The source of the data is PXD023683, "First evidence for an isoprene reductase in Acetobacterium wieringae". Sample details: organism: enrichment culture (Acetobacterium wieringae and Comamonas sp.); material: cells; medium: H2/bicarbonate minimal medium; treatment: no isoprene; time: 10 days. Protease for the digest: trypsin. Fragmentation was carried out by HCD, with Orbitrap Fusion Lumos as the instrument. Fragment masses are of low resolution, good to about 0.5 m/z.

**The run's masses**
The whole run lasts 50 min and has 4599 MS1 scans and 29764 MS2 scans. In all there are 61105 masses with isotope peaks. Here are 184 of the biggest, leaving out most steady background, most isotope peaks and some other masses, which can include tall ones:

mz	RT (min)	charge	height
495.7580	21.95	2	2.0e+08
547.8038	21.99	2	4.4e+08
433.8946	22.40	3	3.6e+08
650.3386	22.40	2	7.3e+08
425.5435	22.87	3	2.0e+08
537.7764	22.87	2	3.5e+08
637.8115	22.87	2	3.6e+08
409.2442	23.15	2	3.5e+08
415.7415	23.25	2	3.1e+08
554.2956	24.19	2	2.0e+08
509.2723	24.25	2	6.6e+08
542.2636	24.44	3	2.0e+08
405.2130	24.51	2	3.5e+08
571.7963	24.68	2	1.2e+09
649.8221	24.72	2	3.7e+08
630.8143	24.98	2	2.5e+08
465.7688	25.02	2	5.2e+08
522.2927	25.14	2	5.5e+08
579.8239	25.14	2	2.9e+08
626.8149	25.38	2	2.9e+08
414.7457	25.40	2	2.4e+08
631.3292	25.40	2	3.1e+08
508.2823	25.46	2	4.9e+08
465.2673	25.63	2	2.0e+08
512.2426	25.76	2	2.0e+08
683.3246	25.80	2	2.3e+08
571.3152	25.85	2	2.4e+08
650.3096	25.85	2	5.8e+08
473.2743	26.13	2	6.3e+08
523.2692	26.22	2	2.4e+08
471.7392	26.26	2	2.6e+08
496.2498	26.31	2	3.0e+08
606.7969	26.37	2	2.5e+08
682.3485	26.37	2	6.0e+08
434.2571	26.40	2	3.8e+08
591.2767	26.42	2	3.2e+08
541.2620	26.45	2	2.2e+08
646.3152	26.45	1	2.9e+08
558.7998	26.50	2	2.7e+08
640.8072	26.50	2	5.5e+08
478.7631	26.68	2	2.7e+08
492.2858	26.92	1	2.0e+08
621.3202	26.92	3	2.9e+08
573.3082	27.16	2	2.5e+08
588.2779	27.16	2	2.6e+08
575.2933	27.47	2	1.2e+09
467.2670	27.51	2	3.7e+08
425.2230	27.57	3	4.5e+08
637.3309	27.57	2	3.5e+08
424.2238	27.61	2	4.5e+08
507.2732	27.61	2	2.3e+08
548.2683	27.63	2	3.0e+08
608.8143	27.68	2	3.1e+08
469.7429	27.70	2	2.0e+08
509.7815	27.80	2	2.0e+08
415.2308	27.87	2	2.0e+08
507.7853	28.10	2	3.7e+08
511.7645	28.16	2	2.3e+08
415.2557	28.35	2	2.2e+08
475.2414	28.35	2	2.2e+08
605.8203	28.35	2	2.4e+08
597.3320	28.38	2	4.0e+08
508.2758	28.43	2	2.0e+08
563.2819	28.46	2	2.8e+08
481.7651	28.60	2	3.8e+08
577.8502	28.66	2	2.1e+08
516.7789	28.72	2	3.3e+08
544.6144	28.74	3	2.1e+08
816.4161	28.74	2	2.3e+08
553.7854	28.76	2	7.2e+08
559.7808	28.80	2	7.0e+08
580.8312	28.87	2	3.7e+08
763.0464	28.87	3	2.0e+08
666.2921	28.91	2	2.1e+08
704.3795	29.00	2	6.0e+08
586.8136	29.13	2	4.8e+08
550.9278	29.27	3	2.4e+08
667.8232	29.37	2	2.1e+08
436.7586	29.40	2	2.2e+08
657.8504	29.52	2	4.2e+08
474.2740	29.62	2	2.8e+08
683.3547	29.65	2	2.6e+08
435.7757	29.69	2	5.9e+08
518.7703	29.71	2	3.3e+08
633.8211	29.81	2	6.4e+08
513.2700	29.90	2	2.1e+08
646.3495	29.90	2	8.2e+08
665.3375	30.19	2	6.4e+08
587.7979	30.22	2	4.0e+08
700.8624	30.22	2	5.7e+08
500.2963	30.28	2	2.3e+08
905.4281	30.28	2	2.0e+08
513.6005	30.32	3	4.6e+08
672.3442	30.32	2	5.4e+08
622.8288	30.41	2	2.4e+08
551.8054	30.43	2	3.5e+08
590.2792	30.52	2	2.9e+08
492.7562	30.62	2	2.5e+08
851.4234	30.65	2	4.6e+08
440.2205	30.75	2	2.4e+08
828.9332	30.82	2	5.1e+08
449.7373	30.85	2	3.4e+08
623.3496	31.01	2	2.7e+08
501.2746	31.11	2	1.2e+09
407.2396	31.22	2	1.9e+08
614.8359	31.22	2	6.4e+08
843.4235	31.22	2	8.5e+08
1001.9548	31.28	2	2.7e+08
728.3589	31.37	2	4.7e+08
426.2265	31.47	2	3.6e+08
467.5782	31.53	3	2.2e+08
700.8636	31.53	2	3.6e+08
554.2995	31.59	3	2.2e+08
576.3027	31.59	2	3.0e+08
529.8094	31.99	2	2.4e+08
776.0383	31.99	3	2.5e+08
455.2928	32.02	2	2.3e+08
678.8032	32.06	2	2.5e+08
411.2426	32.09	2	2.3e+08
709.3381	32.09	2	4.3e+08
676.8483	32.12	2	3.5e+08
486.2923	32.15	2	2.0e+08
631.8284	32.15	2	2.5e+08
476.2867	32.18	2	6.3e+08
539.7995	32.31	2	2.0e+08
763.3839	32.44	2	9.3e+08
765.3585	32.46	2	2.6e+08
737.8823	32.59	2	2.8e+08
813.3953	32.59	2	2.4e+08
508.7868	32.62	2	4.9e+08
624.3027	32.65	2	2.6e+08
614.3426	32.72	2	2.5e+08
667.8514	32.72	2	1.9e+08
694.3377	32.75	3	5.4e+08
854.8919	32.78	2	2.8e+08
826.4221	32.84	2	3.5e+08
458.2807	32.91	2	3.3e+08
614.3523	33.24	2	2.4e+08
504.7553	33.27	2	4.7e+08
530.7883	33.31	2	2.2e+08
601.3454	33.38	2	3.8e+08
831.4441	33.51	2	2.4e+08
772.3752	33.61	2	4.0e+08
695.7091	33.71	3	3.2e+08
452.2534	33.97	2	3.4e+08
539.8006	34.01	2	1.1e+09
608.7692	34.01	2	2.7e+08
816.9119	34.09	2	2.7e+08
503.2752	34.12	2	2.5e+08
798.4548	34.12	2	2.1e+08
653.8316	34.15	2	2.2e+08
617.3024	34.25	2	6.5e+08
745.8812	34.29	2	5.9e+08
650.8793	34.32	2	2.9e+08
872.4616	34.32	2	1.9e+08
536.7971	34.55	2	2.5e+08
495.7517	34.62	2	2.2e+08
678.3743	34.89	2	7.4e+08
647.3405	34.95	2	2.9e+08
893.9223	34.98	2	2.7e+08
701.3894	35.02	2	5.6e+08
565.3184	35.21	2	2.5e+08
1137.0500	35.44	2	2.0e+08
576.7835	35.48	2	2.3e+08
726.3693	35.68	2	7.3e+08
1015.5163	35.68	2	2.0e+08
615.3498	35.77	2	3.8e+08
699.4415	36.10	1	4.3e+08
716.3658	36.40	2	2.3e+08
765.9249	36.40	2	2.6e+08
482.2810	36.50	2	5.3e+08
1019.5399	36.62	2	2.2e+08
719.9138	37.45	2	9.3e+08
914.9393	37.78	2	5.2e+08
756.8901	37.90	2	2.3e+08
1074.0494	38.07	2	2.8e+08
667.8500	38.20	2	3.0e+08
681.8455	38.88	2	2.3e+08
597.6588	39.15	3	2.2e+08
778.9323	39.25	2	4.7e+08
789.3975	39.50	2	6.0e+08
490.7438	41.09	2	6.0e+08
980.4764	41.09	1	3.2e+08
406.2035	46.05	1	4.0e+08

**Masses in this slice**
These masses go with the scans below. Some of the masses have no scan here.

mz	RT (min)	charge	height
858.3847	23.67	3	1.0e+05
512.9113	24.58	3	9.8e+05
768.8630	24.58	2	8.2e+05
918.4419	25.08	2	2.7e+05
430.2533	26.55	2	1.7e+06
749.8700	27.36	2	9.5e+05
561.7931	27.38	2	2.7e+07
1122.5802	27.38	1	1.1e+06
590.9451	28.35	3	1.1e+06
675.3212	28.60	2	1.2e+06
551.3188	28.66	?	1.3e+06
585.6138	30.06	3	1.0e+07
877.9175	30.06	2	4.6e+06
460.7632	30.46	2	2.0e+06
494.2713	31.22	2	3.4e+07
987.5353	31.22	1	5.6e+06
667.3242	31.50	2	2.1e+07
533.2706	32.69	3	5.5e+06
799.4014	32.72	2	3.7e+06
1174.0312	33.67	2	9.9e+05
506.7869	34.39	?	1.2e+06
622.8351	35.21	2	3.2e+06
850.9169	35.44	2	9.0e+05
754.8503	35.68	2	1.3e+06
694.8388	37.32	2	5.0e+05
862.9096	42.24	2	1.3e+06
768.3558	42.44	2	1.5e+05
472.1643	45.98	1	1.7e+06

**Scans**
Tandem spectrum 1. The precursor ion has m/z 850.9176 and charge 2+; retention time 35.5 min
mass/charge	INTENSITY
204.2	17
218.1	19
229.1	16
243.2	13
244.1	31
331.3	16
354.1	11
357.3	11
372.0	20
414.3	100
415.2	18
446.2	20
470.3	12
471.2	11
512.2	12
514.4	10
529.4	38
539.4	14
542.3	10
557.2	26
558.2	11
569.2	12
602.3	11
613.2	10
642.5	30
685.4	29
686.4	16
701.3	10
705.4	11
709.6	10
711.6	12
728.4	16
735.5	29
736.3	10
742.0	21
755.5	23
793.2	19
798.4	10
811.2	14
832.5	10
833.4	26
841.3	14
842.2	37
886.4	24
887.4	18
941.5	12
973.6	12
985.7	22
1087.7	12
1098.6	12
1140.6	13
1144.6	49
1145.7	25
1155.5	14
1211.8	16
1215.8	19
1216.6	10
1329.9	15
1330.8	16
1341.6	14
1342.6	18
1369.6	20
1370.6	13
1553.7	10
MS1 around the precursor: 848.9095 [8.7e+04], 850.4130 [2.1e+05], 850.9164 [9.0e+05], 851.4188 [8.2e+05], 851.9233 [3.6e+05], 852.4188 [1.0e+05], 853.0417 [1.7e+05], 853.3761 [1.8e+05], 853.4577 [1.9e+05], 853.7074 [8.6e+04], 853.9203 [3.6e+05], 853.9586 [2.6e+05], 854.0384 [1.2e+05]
Potential peptides:
- DQQNAGNSMIIDPLGK	0.99
Identified fragments: 414.3 = y4 | 1144.6 = y11 | 529.4 = y5 | 842.2 = precursor-H2O²⁺ | 244.1 = b2 | 642.5 = y6 | 557.2 = b5 | 1145.7 = y11 M+1 | 886.4 = y8 | 755.5 = y7 | 1215.8 = y12 | 415.2 = y4 M+1 | 204.2 = y2 | 728.4 = b7 | 1155.5 = b11-NH3 | 1087.7 = y10 | 973.6 = y9 | 558.2 = b5 M+1 | 354.1 = b3-H2O | 798.4 = b8-NH3 | 1216.6 = y12 M+1

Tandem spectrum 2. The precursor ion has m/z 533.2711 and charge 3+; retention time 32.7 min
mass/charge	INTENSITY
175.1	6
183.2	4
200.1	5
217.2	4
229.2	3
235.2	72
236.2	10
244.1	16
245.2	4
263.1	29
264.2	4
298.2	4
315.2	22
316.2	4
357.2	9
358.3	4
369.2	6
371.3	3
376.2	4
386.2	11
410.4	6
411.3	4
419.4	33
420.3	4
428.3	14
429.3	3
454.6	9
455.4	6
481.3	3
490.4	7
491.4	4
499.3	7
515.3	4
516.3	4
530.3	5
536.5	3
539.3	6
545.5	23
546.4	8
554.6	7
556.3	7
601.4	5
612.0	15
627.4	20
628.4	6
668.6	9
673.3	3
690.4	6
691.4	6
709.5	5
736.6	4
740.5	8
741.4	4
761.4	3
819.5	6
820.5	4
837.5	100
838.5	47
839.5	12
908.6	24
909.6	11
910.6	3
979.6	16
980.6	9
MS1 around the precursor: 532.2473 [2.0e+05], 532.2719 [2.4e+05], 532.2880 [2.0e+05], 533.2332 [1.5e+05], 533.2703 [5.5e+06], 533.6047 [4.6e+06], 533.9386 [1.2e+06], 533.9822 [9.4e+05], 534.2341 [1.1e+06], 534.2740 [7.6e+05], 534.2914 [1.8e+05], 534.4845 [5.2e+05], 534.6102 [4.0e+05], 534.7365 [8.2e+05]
Potential peptides:
- DFLDQAAPLAQGSHK	0.99
Identified fragments: 837.5 = y8 | 235.2 = a2 | 838.5 = y8 M+1 | 419.4 = y8²⁺ | 263.1 = b2 | 908.6 = y9 | 545.5 = y11-H2O²⁺ | 627.4 = y6 | 979.6 = y10 | 612.0 = y12²⁺ | 428.3 = y4 | 909.6 = y9 M+1 | 454.6 = y9²⁺ | 668.6 = y13²⁺ | 980.6 = y10 M+1 | 740.5 = y7 | 556.3 = y5 | 490.4 = y10²⁺ | 628.4 = y6 M+1 | 690.4 = b6 | 819.5 = y8-H2O | 539.3 = y5-NH3 | 601.4 = b5-H2O | 741.4 = y7 M+1 | 376.2 = b3 | 761.4 = b7 | 371.3 = y3 | 673.3 = b6-NH3 | 429.3 = y4 M+1

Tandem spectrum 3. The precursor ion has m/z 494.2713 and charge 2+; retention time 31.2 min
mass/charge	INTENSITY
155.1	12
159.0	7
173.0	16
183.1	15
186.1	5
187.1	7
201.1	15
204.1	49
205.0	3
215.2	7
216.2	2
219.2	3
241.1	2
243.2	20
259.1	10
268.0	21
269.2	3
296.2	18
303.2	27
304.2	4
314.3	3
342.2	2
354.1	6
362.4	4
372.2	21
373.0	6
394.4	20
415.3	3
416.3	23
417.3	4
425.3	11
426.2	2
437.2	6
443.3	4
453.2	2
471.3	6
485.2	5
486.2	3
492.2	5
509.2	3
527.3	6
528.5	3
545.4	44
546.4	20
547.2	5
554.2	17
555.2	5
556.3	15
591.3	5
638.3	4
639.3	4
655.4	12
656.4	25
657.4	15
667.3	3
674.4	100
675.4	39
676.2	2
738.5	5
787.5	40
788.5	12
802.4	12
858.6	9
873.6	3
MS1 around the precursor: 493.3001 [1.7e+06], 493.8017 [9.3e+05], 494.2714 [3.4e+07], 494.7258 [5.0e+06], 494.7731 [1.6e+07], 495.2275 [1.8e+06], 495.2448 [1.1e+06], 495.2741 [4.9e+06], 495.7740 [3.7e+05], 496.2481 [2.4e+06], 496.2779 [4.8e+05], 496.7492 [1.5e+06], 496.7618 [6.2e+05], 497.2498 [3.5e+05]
Potential peptides:
- EAIEELVGK	0.99
Identified fragments: 674.4 = y6 | 204.1 = y2 | 545.4 = y5 | 787.5 = y7 | 675.4 = y6 M+1 | 303.2 = y3 | 656.4 = y6-H2O | 416.3 = y4 | 546.4 = y5 M+1 | 394.4 = y7²⁺ | 296.2 = b3-H2O | 554.2 = b5-H2O | 173.0 = a2 | 183.1 = b2-H2O | 201.1 = b2 | 788.5 = y7 M+1 | 425.3 = b4-H2O | 858.6 = y8 | 187.1 = y2-NH3 | 527.3 = y5-H2O | 186.1 = y2-H2O | 555.2 = b5-H2O M+1 | 443.3 = b4 | 417.3 = y4 M+1 | 667.3 = b6-H2O | 528.5 = y5-H2O M+1 | 314.3 = b3 | 426.2 = b4-H2O M+1

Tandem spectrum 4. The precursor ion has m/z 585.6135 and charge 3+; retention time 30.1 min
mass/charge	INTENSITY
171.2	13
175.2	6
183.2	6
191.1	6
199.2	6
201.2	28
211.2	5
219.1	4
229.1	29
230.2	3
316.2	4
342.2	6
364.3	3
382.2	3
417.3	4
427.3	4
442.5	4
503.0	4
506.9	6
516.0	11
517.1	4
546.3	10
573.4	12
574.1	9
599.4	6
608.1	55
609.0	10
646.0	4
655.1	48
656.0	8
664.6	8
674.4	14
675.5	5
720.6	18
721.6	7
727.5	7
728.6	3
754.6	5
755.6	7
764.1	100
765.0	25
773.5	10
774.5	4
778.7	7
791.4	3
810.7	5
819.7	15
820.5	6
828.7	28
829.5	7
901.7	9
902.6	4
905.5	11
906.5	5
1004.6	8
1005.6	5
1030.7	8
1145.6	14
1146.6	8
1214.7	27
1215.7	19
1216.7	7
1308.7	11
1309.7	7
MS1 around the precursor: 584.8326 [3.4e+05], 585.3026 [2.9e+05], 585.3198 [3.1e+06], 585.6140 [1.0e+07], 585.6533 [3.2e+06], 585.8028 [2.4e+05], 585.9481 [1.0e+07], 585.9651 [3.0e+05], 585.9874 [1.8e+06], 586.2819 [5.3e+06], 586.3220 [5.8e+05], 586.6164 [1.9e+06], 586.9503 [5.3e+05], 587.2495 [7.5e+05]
Potential peptides:
- VESMYDEQVKELER	0.99
Identified fragments: 764.1 = y12²⁺ | 655.1 = y10²⁺ | 229.1 = b2 | 201.2 = a2 | 828.7 = y13²⁺ | 720.6 = y11²⁺ | 819.7 = y13-H2O²⁺ | 674.4 = y5 | 1145.6 = y9 | 573.4 = y9²⁺ | 1308.7 = y10 | 516.0 = y8²⁺ | 773.5 = y6 | 546.3 = y4 | 901.7 = y7 | 1030.7 = y8 | 1146.6 = y9 M+1 | 1309.7 = y10 M+1 | 506.9 = y8-H2O²⁺ | 175.2 = y1 | 211.2 = b2-H2O | 675.5 = y5 M+1 | 417.3 = y3 | 316.2 = b3 | 902.6 = y7 M+1 | 774.5 = y6 M+1 | 442.5 = y7-H2O²⁺

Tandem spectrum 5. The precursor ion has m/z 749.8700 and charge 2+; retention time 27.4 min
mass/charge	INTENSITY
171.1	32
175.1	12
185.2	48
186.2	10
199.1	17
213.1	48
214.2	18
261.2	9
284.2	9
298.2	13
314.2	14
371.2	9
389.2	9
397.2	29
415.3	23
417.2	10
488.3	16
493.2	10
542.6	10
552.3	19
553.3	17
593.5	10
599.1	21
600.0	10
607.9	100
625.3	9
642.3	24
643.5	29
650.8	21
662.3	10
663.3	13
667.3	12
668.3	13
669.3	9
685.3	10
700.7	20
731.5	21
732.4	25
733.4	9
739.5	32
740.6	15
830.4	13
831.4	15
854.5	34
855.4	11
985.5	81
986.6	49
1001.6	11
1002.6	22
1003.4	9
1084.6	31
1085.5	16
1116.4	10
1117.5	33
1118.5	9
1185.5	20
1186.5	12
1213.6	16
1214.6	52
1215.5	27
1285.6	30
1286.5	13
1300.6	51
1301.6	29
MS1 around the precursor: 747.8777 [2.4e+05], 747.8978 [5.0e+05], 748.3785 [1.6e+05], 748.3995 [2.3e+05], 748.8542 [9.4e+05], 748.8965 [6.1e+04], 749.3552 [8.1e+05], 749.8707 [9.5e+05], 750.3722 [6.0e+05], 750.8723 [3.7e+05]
Potential peptides:
- VVDTVMDNHAIER	0.99
Identified fragments: 985.5 = y8 | 1300.6 = y11 | 986.6 = y8 M+1 | 854.5 = y7 | 171.1 = a2 | 739.5 = y6 | 1084.6 = y9 | 397.2 = b4-H2O | 1301.6 = y11 M+1 | 732.4 = a7 | 415.3 = b4 | 650.8 = y11²⁺ | 1185.5 = y10 | 700.7 = y12²⁺ | 199.1 = b2 | 488.3 = y4 | 1085.5 = y9 M+1 | 740.6 = y6 M+1 | 314.2 = b3 | 175.1 = y1 | 1186.5 = y10 M+1 | 855.4 = y7 M+1 | 417.2 = y3 | 593.5 = y10²⁺ | 625.3 = y5

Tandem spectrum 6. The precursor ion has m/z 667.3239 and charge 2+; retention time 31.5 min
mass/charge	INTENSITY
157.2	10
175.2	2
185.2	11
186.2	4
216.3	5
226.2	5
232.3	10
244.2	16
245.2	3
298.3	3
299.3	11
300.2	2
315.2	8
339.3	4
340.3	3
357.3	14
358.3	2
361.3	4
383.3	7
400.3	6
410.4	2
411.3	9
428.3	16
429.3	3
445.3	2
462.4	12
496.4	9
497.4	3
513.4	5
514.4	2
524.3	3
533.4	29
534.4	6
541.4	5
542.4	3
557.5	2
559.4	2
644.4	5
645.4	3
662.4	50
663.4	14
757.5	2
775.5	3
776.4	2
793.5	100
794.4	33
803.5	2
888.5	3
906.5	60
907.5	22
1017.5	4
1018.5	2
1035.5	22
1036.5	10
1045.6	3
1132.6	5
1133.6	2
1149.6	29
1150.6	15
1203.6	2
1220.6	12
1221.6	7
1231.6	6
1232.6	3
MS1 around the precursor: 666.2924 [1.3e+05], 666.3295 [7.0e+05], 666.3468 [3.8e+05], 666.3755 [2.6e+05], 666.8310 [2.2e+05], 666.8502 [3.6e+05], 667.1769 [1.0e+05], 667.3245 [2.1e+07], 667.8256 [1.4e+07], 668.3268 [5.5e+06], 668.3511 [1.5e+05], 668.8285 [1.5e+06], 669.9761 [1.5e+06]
Potential peptides:
- LANELMEATEGR	0.99
Identified fragments: 793.5 = y7 | 906.5 = y8 | 662.4 = y6 | 794.4 = y7 M+1 | 533.4 = y5 | 1149.6 = y10 | 907.5 = y8 M+1 | 1035.5 = y9 | 428.3 = b4 | 1150.6 = y10 M+1 | 663.4 = y6 M+1 | 1220.6 = y11 | 462.4 = y4 | 299.3 = b3 | 185.2 = b2 | 157.2 = y1-H2O or a2 | 1036.5 = y9 M+1 | 232.3 = y2 | 411.3 = b4-NH3 | 1221.6 = y11 M+1 | 534.4 = y5 M+1 | 400.3 = a4 | 513.4 = a5 | 541.4 = b5 | 1132.6 = y10-NH3 | 1017.5 = y9-H2O | 361.3 = y3 | 524.3 = b5-NH3 | 429.3 = b4 M+1 | 775.5 = y7-H2O | 888.5 = y8-H2O | 1203.6 = y11-NH3 | 175.2 = y1 | 410.4 = b4-H2O | 1133.6 = y10-NH3 M+1 | 445.3 = y4-NH3

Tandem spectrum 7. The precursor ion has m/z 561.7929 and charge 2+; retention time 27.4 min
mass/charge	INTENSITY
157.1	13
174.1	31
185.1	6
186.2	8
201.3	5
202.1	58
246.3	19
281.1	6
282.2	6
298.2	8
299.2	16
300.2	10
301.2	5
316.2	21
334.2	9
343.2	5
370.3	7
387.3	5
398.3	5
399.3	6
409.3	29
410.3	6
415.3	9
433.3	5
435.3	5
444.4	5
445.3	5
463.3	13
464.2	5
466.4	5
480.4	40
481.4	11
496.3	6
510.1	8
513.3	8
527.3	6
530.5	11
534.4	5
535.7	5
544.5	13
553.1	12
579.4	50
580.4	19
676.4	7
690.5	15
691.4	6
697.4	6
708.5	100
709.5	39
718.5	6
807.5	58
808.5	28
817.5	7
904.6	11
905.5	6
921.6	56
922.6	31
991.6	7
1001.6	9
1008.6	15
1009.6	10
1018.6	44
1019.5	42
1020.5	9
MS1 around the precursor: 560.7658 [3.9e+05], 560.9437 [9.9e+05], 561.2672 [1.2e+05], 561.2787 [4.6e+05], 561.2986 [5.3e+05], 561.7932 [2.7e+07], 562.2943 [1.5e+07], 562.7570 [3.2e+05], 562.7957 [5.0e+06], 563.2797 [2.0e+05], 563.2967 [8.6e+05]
Potential peptides:
- NSNVEVAYVK	0.99
Identified fragments: 708.5 = y6 | 807.5 = y7 | 202.1 = b2 | 921.6 = y8 | 579.4 = y5 | 480.4 = y4 | 709.5 = y6 M+1 | 922.6 = y8 M+1 | 174.1 = a2 | 409.3 = y3 | 808.5 = y7 M+1 | 316.2 = b3 | 580.4 = y5 M+1 | 246.3 = y2 | 299.2 = b3-NH3 | 1008.6 = y9 | 690.5 = y6-H2O | 463.3 = y4-NH3 | 544.5 = b5 | 553.1 = precursor-H2O²⁺ | 904.6 = y8-NH3 | 481.4 = y4 M+1 | 1009.6 = y9 M+1 | 415.3 = b4 | 298.2 = b3-H2O | 991.6 = y9-NH3 | 185.1 = b2-NH3 | 905.5 = y8-NH3 M+1 | 527.3 = b5-NH3 | 410.3 = y3 M+1 | 697.4 = b7-NH3 | 387.3 = a4 | 464.2 = y4-NH3 M+1 | 398.3 = b4-NH3

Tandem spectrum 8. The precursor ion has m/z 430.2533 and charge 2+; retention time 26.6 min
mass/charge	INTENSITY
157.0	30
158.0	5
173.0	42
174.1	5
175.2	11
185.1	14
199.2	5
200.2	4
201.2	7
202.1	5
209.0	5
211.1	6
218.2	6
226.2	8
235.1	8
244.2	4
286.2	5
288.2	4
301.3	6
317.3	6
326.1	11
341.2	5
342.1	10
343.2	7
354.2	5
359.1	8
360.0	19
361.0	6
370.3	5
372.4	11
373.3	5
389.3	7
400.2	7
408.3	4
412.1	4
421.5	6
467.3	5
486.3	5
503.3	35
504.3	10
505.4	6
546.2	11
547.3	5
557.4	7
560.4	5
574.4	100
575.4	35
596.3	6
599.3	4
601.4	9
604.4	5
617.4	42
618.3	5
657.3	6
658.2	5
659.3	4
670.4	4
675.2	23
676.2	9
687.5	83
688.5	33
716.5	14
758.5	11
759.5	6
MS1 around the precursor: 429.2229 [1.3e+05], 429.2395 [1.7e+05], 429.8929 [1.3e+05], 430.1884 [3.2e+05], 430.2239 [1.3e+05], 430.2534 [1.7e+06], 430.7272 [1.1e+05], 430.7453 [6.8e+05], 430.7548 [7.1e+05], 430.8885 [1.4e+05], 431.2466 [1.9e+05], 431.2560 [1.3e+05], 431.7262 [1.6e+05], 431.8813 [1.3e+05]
Potential peptides:
- TAIANTLR	0.99
Identified fragments: 574.4 = y5 | 687.5 = y6 | 173.0 = b2 | 503.3 = y4 | 575.4 = y5 M+1 | 688.5 = y6 M+1 | 758.5 = y7 | 175.2 = y1 | 504.3 = y4 M+1 | 557.4 = y5-NH3 | 389.3 = y3 | 759.5 = y7 M+1 | 286.2 = b3 | 486.3 = y4-NH3 | 288.2 = y2 | 670.4 = y6-NH3

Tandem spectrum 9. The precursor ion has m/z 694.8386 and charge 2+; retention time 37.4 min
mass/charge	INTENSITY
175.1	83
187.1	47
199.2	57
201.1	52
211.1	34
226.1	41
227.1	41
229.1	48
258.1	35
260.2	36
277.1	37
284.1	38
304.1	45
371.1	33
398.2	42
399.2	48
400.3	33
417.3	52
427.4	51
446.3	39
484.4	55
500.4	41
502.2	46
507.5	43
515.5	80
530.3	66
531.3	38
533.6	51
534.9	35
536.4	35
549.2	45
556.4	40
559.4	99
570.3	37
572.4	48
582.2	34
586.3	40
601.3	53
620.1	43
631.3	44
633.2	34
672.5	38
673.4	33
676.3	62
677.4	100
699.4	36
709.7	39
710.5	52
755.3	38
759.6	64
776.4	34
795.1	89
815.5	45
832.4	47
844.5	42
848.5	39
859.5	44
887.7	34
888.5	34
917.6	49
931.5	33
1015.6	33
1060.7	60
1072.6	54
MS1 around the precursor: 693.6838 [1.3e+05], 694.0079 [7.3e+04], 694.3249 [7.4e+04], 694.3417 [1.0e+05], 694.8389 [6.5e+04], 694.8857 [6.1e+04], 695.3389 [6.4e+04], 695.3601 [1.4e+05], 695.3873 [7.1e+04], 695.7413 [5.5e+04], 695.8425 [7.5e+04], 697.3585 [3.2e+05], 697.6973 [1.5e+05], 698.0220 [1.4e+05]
Potential peptides: no confident match

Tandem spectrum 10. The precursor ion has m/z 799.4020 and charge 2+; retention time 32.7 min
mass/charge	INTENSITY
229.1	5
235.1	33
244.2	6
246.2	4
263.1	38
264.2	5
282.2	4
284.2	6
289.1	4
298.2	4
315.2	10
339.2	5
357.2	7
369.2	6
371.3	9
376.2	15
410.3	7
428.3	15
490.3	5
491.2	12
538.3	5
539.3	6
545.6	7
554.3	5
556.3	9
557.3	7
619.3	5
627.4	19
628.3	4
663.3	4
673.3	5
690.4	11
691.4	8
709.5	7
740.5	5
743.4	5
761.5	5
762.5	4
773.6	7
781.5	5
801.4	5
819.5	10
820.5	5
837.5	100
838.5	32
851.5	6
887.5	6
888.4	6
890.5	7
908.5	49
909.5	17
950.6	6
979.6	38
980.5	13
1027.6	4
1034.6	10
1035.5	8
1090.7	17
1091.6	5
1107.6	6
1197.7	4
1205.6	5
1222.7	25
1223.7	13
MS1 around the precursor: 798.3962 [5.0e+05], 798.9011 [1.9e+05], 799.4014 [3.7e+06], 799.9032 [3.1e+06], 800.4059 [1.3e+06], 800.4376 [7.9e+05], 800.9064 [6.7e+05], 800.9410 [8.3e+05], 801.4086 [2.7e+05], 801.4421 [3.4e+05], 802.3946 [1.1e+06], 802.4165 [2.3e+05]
Same neutral mass as scan 2, at another charge and at about the same time. Shared peaks include scan 2's y4, y5, y6, y7, y8, y9, y10 and y10²⁺.
Potential peptides:
- DFLDQAAPLAQGSHK	0.99
Identified fragments: 837.5 = y8 | 908.5 = y9 | 263.1 = b2 | 979.6 = y10 | 235.1 = a2 | 838.5 = y8 M+1 | 1222.7 = y12 | 627.4 = y6 | 1090.7 = y11-NH3 | 909.5 = y9 M+1 | 428.3 = y4 | 376.2 = b3 | 1223.7 = y12 M+1 | 980.5 = y10 M+1 | 491.2 = b4 | 690.4 = b6 | 819.5 = y8-H2O | 371.3 = y3 | 556.3 = y5 | 890.5 = y9-H2O | 539.3 = y5-NH3 | 1107.6 = y11 | 284.2 = y2 | 673.3 = b6-NH3 | 538.3 = y5-H2O | 740.5 = y7 | 743.4 = b7-H2O | 761.5 = b7 | 490.3 = y10²⁺ | 619.3 = b5 | 1205.6 = y12-NH3 | 1091.6 = y11-NH3 M+1 | 628.3 = y6 M+1

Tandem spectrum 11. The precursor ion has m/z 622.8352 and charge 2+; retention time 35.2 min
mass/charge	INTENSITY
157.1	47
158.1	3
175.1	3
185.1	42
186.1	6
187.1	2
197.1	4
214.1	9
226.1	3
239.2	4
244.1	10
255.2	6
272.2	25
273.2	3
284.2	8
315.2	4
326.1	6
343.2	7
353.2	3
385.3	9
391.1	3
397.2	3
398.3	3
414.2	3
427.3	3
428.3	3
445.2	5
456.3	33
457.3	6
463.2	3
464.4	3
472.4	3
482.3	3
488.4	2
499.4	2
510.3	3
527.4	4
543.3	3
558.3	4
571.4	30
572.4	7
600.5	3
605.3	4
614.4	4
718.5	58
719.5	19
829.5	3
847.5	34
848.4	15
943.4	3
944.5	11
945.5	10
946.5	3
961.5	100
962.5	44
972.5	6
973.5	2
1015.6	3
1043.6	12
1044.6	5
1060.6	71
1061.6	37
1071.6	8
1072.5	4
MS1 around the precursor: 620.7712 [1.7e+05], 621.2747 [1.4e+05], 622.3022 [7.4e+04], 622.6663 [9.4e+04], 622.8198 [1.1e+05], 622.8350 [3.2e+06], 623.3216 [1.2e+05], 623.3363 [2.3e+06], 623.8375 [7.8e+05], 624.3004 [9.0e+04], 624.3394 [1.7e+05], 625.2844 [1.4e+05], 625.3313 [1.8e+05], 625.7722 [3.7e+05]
Potential peptides:
- AIVNEFDALPR	0.99
Identified fragments: 961.5 = y8 | 1060.6 = y9 | 718.5 = y6 | 157.1 = a2 | 962.5 = y8 M+1 | 185.1 = b2 | 1061.6 = y9 M+1 | 847.5 = y7 | 456.3 = y4 | 571.4 = y5 | 272.2 = y2 | 719.5 = y6 M+1 | 848.4 = y7 M+1 | 1043.6 = y9-NH3 | 944.5 = y8-NH3 | 385.3 = y3 | 284.2 = b3 | 572.4 = y5 M+1 | 255.2 = y2-NH3 | 457.3 = y4 M+1 | 1044.6 = y9-NH3 M+1 | 527.4 = b5 | 175.1 = y1 | 829.5 = y7-H2O | 943.4 = y8-H2O | 398.3 = b4 | 510.3 = b5-NH3 | 973.5 = b9

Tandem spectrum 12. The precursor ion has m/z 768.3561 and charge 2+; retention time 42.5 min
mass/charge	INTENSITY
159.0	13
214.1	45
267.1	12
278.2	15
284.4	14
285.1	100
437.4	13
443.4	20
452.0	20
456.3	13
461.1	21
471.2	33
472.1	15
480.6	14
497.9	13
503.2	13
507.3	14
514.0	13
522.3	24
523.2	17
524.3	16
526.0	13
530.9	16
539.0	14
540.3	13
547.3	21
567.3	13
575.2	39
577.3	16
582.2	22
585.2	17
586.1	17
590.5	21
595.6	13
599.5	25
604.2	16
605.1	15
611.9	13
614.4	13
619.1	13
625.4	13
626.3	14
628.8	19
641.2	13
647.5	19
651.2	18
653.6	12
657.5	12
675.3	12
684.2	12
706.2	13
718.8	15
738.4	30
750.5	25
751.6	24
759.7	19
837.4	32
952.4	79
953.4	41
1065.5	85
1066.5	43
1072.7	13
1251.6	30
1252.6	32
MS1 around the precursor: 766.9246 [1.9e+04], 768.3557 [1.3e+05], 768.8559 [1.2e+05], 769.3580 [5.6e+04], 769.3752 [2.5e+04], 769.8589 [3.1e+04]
Potential peptides:
- (+43.01)-GLAWIDVSEDEMK	0.80
- another sequence or form	0.20
Identified fragments: 285.1 = b3 | 1065.5 = y9 | 952.4 = y8 | 214.1 = b2 | 1066.5 = y9 M+1 | 953.4 = y8 M+1 | 471.2 = b4 | 837.4 = y7 | 1251.6 = y10 | 738.4 = y6 | 522.3 = y4 | 651.2 = y5 | 278.2 = y2 | 626.3 = y10²⁺ | 159.0 = imm(W) | 267.1 = b3-H2O

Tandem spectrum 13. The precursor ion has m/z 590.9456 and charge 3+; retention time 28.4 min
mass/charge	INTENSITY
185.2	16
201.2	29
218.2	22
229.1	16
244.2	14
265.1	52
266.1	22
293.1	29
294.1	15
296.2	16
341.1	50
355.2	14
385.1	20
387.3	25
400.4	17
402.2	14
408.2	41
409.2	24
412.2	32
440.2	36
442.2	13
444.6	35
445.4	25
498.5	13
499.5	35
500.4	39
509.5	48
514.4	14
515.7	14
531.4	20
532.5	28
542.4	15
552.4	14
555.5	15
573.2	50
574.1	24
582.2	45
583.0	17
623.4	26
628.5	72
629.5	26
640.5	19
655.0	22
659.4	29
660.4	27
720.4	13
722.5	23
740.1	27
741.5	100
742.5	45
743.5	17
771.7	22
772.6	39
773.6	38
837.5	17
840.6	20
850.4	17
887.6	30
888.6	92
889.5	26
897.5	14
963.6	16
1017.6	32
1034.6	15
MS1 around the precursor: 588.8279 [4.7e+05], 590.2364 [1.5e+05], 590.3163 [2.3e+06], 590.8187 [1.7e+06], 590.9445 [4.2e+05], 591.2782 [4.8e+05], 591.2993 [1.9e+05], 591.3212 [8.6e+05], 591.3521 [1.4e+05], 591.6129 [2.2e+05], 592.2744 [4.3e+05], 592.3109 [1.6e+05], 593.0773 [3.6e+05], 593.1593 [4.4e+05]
Compared with scan 4, this peptide measures about 16.00 Da heavier. Shared peaks include scan 4's b2, y8²⁺, y9²⁺ and y10²⁺. Shifted by that mass, divided by the ion's charge: scan 4's y12²⁺ to 771.7.
Potential peptides:
- VESM(+15.99)YDEQVKELER	0.90
Identified fragments: 741.5 = b6 | 573.2 = y9²⁺ | 742.5 = b6 M+1 | 499.5 = b8²⁺ | 201.2 = a2 | 387.3 = y6²⁺ | 771.7 = y12²⁺ | 655.0 = y10²⁺ | 229.1 = b2 | 515.7 = y8²⁺

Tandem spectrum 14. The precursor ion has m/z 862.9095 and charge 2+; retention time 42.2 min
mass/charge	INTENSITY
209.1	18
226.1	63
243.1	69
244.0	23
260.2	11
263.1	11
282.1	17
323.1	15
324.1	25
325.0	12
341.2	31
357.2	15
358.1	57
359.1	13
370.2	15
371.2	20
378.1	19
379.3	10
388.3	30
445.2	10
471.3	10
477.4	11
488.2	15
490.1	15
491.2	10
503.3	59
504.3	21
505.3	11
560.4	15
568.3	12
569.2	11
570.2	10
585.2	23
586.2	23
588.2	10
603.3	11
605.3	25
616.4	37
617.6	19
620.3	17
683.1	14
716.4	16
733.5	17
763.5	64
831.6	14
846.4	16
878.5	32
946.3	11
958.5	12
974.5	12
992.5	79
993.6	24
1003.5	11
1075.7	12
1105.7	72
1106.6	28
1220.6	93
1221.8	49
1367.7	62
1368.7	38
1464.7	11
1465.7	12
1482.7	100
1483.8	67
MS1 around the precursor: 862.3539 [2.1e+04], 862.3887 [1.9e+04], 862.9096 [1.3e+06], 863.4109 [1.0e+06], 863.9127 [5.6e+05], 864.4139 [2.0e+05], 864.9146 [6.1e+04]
Potential peptides:
- NQDFDLNDFLDQIK	0.99
Identified fragments: 1482.7 = y12 | 1220.6 = y10 | 992.5 = y8 | 1105.7 = y9 | 243.1 = b2 | 1483.8 = y12 M+1 | 763.5 = y6 | 226.1 = b2-NH3 | 1367.7 = y11 | 503.3 = y4 | 358.1 = b3 | 1221.8 = y10 M+1 | 1368.7 = y11 M+1 | 616.4 = y5 | 878.5 = y7 | 341.2 = b3-NH3 | 388.3 = y3 | 1106.6 = y9 M+1 | 993.6 = y8 M+1 | 504.3 = y4 M+1 | 371.2 = y3-NH3 | 620.3 = b5 | 716.4 = b6-NH3 | 370.2 = y3-H2O | 488.2 = b4-NH3 | 359.1 = b3 M+1 | 974.5 = y8-H2O | 1465.7 = b12 or y12-NH3 | 603.3 = b5-NH3 | 260.2 = y2 | 1464.7 = y12-H2O

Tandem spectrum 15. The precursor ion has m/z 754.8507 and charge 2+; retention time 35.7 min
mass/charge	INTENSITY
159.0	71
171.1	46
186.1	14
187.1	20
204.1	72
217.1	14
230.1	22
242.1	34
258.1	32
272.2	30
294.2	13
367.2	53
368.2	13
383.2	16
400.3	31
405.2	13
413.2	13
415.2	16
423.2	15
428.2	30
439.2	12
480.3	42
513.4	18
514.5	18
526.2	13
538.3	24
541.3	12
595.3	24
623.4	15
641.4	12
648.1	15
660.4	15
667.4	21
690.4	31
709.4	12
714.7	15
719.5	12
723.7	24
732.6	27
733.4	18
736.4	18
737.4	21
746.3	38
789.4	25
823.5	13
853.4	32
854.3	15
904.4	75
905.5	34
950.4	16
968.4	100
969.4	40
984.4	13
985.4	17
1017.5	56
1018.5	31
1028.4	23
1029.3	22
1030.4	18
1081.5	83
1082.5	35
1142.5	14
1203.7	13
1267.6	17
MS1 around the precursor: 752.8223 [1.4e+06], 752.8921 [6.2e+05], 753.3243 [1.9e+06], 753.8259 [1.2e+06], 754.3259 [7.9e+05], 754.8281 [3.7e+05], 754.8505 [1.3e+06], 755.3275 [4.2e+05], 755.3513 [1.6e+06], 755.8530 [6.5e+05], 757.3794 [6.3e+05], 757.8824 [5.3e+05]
Potential peptides:
- GLAWIDVSEDEM(+15.99)K	0.99
Identified fragments: 968.4 = y8 | 1081.5 = y9 | 159.0 = imm(W) | 171.1 = b2 | 969.4 = y8 M+1 | 746.3 = precursor-H2O²⁺ | 1082.5 = y9 M+1 | 242.1 = b3 | 853.4 = y7 | 428.2 = b4 | 538.3 = y4 | 737.4 = b7-H2O | 513.4 = a5 | 1267.6 = y10 | 950.4 = y8-H2O | 423.2 = y3 | 854.3 = y7 M+1 | 405.2 = y3-H2O | 294.2 = y2 | 541.3 = b5

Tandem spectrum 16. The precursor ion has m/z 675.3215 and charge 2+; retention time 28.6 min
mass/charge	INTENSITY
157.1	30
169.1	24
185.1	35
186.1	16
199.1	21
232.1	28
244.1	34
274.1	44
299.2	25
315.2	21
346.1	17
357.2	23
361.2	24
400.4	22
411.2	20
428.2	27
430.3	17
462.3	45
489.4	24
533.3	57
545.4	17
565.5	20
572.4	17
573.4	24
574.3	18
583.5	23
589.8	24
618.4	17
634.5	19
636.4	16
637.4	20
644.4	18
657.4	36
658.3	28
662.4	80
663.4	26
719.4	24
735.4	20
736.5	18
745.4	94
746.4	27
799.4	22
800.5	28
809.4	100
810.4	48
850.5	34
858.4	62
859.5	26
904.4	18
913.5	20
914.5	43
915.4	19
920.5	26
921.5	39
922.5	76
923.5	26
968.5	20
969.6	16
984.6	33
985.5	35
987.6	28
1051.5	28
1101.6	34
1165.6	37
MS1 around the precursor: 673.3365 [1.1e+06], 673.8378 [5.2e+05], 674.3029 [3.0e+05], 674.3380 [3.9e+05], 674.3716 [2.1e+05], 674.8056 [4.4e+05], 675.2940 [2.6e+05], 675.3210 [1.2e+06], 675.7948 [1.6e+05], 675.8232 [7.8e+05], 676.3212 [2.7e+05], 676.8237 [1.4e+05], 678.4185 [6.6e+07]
Compared with scan 6, this peptide measures about 16.00 Da heavier. The peaks in common include scan 6's b2, b3, b4, y2, y3, y4, y5 and y6. Moved by the same mass: that scan's y7 to 809.4, y8 to 922.5, y9 to 1051.5, y10 to 1165.6.
Potential peptides:
- LANELM(+15.99)EATEGR	0.99
Identified fragments: 809.4 = y7 | 662.4 = y6 | 922.5 = y8 | 533.3 = y5 | 810.4 = y7 M+1 | 462.3 = y4 | 1165.6 = y10 | 185.1 = b2 | 157.1 = a2 or y1-H2O | 232.1 = y2 | 800.5 = b7-NH3 | 1051.5 = y9 | 428.2 = b4 | 923.5 = y8 M+1 | 663.4 = y6 M+1 | 299.2 = b3 | 361.2 = y3 | 583.5 = y10²⁺ | 799.4 = b7-H2O | 411.2 = b4-NH3 | 644.4 = y6-H2O

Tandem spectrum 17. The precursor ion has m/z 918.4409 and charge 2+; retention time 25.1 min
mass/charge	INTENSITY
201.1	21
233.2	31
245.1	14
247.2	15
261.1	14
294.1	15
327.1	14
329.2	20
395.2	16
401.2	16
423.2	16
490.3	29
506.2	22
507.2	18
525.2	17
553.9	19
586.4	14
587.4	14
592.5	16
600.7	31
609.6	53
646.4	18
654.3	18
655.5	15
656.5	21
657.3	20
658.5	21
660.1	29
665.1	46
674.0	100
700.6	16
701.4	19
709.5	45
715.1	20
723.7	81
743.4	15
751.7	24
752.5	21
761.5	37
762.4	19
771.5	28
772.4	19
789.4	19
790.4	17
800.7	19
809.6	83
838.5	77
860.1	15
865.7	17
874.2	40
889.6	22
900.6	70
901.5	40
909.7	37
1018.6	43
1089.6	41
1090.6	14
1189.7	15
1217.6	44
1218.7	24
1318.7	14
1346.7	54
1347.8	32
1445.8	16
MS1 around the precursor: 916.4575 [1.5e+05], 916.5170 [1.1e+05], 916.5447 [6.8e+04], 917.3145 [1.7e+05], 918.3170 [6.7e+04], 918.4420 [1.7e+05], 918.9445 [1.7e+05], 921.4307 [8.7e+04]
Potential peptides:
- FITRKDQEAQEVGDEA	0.99
Identified fragments: 674.0 = b11²⁺ | 809.6 = b14²⁺ | 723.7 = b12²⁺ | 1346.7 = b11 | 609.6 = b10²⁺ | 1217.6 = b10 | 1018.6 = b8 | 1089.6 = b9 | 874.2 = b15²⁺ | 761.5 = b6 | 909.7 = precursor-H2O²⁺ | 1347.8 = b11 M+1 | 233.2 = a2 | 660.1 = y12²⁺ | 490.3 = y5 | 1218.7 = b10 M+1 | 889.6 = b7 | 201.1 = y2-H2O | 762.4 = b6 M+1 | 646.4 = b5 | 1445.8 = b12 | 1189.7 = a10 | 1318.7 = y12 | 1090.6 = b9 M+1 | 261.1 = b2

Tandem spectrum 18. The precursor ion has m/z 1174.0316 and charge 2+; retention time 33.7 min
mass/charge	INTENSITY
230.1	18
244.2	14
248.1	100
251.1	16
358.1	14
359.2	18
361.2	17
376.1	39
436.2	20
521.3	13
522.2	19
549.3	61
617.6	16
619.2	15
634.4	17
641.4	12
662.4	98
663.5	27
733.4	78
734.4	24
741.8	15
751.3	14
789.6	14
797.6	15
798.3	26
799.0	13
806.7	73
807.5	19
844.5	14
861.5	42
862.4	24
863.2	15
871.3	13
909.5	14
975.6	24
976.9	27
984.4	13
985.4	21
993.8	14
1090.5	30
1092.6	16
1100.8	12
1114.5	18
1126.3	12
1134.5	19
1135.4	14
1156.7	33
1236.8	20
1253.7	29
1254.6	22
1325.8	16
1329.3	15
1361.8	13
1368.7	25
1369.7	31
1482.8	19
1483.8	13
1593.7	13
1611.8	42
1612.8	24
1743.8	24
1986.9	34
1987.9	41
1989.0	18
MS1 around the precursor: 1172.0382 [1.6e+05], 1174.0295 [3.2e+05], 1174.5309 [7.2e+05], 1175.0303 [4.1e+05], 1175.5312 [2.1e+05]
Potential peptides:
- LHQGLIAQNDYDNEMEDITQ	0.99
Identified fragments: 248.1 = y2 | 662.4 = b6 | 733.4 = b7 | 806.7 = b14²⁺ | 549.3 = b5 | 861.5 = b8 | 1611.8 = b14 | 1987.9 = b17 M+1 | 1986.9 = b17 | 1090.5 = b10 | 1253.7 = b11 | 663.5 = b6 M+1 | 1368.7 = b12 | 734.4 = b7 M+1 | 1612.8 = b14 M+1 | 975.6 = b9 | 862.4 = b8 M+1 | 1254.6 = b11 M+1 | 436.2 = b4 | 1482.8 = b13 | 230.1 = y2-H2O | 634.4 = a6 | 361.2 = y3 or b3-H2O | 251.1 = b2 | 741.8 = b13²⁺ | 844.5 = b8-NH3 | 1483.8 = b13 M+1 | 1593.7 = b14-H2O | 521.3 = a5

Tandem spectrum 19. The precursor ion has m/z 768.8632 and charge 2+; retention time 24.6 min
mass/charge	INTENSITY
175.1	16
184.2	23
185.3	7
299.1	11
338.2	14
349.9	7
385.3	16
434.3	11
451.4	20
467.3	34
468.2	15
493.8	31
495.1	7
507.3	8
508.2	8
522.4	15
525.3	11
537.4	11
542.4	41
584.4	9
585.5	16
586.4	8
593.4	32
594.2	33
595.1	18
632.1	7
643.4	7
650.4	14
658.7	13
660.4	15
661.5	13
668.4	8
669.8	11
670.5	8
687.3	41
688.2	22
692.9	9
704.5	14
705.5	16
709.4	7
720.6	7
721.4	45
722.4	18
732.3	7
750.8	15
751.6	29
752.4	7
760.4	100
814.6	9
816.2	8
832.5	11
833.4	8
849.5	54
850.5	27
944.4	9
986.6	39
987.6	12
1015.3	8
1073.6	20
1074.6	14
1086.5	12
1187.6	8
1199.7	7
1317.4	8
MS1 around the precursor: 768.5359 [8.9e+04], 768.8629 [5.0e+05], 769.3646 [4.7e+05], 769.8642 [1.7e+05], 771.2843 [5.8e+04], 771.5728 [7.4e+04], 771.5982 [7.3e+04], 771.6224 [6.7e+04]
Potential peptides:
- YGENSHQQAALYR	0.99
Identified fragments: 849.5 = y7 | 721.4 = y6 | 687.3 = y12²⁺ | 986.6 = y8 | 594.2 = y10²⁺ | 593.4 = y5 | 493.8 = y8²⁺ | 850.5 = y7 M+1 | 451.4 = y3 | 1073.6 = y9 | 722.4 = y6 M+1 | 175.1 = y1 | 585.5 = y10-H2O²⁺ | 522.4 = y4 | 338.2 = y2 | 1074.6 = y9 M+1 | 704.5 = y6-NH3 | 987.6 = y8 M+1 | 1086.5 = b10 | 537.4 = y9²⁺ | 832.5 = y7-NH3 | 434.3 = y3-NH3 | 944.4 = b8 | 816.2 = b7 | 1187.6 = y10 | 508.2 = b9²⁺ | 1015.3 = b9 | 1199.7 = b11

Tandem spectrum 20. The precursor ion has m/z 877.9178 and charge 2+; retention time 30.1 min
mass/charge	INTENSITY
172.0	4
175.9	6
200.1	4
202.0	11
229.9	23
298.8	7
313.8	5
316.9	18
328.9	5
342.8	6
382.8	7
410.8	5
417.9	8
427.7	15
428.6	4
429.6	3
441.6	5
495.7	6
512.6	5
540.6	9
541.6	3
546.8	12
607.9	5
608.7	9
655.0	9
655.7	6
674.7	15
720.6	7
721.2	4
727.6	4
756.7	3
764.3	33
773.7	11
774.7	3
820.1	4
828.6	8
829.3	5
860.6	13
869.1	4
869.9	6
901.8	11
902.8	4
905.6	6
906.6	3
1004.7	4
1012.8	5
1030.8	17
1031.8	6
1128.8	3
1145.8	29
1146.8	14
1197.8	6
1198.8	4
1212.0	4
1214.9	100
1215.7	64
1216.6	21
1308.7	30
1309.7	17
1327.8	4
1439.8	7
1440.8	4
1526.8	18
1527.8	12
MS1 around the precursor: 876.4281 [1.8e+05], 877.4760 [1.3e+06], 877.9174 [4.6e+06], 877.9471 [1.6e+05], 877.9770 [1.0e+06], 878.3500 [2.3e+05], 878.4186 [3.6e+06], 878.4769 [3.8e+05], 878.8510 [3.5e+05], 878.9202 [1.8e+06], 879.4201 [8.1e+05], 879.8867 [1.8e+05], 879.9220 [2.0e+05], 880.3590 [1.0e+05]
Same neutral mass as scan 4, in a different charge state and at about the same time. Shared peaks include that scan's y7, y8, y9, y10, y10²⁺, y11²⁺, y12²⁺ and y13²⁺.
Potential peptides:
- VESMYDEQVKELER	0.99
Identified fragments: 764.3 = y12²⁺ | 1308.7 = y10 | 1145.8 = y9 | 1526.8 = y12 | 1030.8 = y8 | 1309.7 = y10 M+1 | 674.7 = y5 | 1146.8 = y9 M+1 | 1527.8 = y12 M+1 | 546.8 = y4 | 901.8 = y7 | 773.7 = y6 | 655.0 = y10²⁺ | 828.6 = y13²⁺ | 720.6 = y11²⁺ | 1439.8 = y11 | 1031.8 = y8 M+1 | 1012.8 = y8-H2O | 869.1 = precursor-H2O²⁺ | 1440.8 = y11 M+1 | 902.8 = y7 M+1 | 774.7 = y6 M+1 | 756.7 = y6-NH3 | 1128.8 = y9-NH3

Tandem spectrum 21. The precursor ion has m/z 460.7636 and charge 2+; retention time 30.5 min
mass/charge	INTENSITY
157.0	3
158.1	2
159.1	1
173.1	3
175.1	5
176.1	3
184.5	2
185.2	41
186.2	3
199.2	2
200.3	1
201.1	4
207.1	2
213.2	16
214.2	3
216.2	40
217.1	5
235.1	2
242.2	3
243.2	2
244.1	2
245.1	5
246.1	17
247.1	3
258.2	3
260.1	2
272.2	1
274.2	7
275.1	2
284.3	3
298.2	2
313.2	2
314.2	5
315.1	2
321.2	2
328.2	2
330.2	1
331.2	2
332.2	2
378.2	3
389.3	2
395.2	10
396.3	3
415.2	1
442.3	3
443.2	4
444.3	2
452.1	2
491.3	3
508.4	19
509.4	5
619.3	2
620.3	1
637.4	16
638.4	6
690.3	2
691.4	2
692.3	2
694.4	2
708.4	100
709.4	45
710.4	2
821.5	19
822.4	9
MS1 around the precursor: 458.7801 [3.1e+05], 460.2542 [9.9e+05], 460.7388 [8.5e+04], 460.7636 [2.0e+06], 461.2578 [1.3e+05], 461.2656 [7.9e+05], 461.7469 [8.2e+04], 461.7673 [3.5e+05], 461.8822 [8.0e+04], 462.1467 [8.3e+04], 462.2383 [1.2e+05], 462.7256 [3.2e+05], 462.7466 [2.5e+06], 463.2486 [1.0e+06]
Potential peptides:
- VLAELGYR	0.98
Identified fragments: 708.4 = y6 | 709.4 = y6 M+1 | 185.2 = a2 | 821.5 = y7 | 508.4 = y4 | 637.4 = y5 | 213.2 = b2 | 395.2 = y3 | 822.4 = y7 M+1 | 638.4 = y5 M+1 | 509.4 = y4 M+1 | 175.1 = y1 | 491.3 = y4-NH3 | 284.3 = b3 | 378.2 = y3-NH3 | 396.3 = y3 M+1 | 691.4 = y6-NH3

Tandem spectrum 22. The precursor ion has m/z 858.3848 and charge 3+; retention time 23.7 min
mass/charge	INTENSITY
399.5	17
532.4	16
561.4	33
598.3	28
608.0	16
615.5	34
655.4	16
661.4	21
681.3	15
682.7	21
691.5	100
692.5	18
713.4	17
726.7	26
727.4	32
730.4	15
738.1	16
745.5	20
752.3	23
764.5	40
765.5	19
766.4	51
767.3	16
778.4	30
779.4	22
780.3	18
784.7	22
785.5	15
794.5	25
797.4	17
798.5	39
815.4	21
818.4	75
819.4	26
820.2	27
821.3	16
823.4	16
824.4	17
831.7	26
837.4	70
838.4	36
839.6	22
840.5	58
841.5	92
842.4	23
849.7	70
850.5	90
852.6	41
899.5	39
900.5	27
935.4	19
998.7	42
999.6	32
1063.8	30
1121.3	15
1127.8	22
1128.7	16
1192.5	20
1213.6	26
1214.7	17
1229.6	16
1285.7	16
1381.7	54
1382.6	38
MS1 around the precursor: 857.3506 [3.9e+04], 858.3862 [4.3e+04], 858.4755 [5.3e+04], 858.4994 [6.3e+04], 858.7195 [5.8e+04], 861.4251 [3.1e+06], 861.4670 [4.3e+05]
Potential peptides:
- DGM(+15.99)KEGTEAADAPASQVTHQ(+0.98)EGAQK	0.55
- DGM(+15.99)KEGTEAADAPASQVTHQEGAQ(+0.98)K	0.25
- DGM(+15.99)KEGTEAADAPASQ(+0.98)VTHQEGAQK	0.15
The doubt is over which residue is modified.
Identified fragments (best match): 691.5 = y13²⁺ | 1381.7 = y13 | 998.7 = y9 | 852.6 = precursor-H2O³⁺ | 899.5 = y8 | 798.5 = y7 | 1382.6 = y13 M+1 | 561.4 = b11²⁺ | 999.6 = y9 M+1 | 1063.8 = y21²⁺ | 820.2 = y16²⁺ or y24³⁺ | 900.5 = y8 M+1 | 1213.6 = y11 | 752.3 = y22³⁺ | 1127.8 = y22²⁺ | 784.7 = y15²⁺ | 661.4 = y6 | 1192.5 = b12 | 935.4 = b9 | 1214.7 = y11 M+1 | 1229.6 = y24²⁺ | 532.4 = y5 | 1121.3 = b11

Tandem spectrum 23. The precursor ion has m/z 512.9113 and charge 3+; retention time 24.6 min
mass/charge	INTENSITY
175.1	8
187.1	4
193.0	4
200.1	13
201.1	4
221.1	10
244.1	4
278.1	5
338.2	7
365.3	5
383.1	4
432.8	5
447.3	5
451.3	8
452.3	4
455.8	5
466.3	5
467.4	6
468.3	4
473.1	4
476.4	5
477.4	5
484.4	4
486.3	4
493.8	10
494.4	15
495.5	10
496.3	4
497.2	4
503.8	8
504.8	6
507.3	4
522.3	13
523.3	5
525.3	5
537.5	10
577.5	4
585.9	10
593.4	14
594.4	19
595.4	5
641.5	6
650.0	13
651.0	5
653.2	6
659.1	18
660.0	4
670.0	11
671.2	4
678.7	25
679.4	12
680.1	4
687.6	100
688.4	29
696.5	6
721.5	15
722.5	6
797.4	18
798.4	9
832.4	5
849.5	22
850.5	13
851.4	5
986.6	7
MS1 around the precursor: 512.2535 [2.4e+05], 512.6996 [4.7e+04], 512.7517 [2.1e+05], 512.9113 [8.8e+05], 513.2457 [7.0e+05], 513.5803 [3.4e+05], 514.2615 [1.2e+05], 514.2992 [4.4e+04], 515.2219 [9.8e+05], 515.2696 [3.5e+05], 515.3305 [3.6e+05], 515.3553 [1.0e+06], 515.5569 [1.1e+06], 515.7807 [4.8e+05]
The same neutral mass as scan 19, at another charge and at about the same time. The peaks in common include scan 19's y5, y6, y7, y8, y8²⁺, y9²⁺, y10²⁺ and y12²⁺.
Potential peptides:
- YGENSHQQAALYR	0.99
Identified fragments: 687.6 = y12²⁺ | 849.5 = y7 | 594.4 = y10²⁺ | 659.1 = y11²⁺ | 721.5 = y6 | 593.4 = y5 | 850.5 = y7 M+1 | 522.3 = y4 | 650.0 = y11-H2O²⁺ | 537.5 = y9²⁺ | 221.1 = b2 | 493.8 = y8²⁺ | 451.3 = y3 | 175.1 = y1 | 986.6 = y8 | 338.2 = y2 | 722.5 = y6 M+1 | 832.4 = y7-NH3 | 523.3 = y4 M+1

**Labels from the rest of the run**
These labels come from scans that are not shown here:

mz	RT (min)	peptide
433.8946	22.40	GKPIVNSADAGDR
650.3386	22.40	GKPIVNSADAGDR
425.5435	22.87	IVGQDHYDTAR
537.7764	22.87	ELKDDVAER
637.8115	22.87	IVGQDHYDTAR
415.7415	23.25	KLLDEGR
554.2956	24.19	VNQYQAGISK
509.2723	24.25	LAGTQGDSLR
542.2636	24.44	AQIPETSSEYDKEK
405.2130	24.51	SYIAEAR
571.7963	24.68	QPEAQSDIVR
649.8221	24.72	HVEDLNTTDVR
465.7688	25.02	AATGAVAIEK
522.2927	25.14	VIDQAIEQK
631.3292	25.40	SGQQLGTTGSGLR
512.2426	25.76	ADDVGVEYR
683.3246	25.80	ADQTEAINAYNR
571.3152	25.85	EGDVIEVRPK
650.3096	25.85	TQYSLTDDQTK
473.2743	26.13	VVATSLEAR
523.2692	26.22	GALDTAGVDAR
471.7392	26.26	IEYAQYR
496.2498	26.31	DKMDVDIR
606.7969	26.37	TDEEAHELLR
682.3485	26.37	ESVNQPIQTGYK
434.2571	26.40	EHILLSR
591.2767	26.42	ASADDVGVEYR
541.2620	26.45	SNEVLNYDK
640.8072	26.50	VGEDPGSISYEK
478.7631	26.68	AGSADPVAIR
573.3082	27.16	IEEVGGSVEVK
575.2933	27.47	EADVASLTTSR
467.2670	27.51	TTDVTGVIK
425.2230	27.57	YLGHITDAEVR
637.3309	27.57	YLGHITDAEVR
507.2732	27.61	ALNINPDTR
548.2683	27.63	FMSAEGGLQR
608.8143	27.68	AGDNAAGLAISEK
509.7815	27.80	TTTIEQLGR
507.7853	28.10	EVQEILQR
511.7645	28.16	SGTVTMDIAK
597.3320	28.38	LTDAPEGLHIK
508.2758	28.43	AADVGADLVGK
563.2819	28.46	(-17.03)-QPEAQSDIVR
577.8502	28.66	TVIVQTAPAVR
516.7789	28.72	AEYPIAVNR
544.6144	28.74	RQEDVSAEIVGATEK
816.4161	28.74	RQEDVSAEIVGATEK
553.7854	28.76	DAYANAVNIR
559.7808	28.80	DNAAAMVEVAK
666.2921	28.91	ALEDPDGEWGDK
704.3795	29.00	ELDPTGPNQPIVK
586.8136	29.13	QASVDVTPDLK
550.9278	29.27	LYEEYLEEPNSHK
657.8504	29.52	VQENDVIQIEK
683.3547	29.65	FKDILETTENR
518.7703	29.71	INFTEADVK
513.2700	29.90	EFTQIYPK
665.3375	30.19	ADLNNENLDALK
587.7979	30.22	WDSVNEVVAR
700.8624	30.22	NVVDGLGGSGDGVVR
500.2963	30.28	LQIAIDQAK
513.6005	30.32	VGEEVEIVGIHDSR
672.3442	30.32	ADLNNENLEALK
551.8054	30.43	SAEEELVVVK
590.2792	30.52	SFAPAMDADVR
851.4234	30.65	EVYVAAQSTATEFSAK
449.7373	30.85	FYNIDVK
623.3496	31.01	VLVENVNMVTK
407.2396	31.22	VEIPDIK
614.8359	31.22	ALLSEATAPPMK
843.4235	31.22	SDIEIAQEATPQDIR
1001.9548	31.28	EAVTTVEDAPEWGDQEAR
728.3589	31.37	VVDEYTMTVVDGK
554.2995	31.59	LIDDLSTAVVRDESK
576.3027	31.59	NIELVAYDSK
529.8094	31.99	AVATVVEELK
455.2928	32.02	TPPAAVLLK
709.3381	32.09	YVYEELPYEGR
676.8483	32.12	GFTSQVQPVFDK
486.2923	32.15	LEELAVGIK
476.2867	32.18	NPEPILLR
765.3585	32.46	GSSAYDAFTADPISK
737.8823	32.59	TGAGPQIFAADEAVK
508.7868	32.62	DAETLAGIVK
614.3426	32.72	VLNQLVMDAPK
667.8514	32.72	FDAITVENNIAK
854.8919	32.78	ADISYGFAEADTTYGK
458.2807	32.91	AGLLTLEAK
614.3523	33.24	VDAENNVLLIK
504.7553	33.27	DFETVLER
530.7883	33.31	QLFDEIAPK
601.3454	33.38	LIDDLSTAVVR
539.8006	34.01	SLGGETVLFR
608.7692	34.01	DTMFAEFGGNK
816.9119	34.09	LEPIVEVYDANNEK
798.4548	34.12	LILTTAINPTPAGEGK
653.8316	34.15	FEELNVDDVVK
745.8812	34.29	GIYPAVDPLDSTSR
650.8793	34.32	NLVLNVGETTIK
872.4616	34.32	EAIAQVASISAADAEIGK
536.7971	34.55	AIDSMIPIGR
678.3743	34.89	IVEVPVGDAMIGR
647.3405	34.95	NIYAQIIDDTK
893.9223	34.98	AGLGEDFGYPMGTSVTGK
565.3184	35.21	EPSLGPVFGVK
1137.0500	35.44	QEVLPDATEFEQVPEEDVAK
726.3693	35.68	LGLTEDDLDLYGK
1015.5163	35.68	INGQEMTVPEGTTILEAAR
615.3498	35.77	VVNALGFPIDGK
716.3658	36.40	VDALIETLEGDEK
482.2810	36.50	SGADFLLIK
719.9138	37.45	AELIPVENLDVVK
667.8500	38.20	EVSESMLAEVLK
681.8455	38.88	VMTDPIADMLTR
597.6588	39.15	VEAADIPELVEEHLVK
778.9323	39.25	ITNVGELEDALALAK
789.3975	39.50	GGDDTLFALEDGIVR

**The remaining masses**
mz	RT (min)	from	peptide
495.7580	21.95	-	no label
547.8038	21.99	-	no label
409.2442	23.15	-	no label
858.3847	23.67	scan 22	DGM(+15.99)KEGTEAADAPASQVTHQ(+0.98)EGAQK (site uncertain)
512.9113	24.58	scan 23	YGENSHQQAALYR
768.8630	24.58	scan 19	YGENSHQQAALYR
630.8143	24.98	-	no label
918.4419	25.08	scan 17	FITRKDQEAQEVGDEA
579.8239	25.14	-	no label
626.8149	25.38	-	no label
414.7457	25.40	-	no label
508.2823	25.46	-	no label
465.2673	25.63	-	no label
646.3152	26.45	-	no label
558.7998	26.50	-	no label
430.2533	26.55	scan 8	TAIANTLR
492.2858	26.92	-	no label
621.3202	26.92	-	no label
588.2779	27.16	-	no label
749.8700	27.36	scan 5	VVDTVMDNHAIER
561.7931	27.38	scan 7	NSNVEVAYVK
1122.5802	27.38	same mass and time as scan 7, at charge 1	NSNVEVAYVK
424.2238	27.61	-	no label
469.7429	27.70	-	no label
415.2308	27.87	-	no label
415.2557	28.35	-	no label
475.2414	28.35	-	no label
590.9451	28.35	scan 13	VESM(+15.99)YDEQVKELER
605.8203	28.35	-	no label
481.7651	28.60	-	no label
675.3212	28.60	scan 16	LANELM(+15.99)EATEGR
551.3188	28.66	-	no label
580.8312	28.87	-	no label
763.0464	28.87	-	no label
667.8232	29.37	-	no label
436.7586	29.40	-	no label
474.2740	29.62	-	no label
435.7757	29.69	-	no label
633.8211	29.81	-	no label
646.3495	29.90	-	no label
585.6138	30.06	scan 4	VESMYDEQVKELER
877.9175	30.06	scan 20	VESMYDEQVKELER
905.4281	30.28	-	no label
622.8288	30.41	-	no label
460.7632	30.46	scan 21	VLAELGYR
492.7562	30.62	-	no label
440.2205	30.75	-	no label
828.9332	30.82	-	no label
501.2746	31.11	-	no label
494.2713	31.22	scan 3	EAIEELVGK
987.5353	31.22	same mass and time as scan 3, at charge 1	EAIEELVGK
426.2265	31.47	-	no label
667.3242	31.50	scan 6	LANELMEATEGR
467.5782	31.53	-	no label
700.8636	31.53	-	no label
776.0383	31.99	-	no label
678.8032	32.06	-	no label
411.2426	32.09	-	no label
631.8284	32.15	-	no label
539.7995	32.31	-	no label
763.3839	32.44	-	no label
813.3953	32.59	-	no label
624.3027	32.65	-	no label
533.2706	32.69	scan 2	DFLDQAAPLAQGSHK
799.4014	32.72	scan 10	DFLDQAAPLAQGSHK
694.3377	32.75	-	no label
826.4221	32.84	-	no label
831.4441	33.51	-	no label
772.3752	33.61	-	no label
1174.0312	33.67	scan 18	LHQGLIAQNDYDNEMEDITQ
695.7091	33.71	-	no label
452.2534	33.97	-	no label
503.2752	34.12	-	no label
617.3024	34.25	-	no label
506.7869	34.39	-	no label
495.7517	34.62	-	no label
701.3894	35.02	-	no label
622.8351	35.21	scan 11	AIVNEFDALPR
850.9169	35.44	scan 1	DQQNAGNSMIIDPLGK
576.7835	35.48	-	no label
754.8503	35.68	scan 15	GLAWIDVSEDEM(+15.99)K
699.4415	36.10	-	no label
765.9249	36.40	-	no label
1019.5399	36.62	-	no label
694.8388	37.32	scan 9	no label
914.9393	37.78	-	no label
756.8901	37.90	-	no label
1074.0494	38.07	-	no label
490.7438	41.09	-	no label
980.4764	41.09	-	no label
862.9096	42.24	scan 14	NQDFDLNDFLDQIK
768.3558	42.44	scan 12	(+43.01)-GLAWIDVSEDEMK (uncertain)
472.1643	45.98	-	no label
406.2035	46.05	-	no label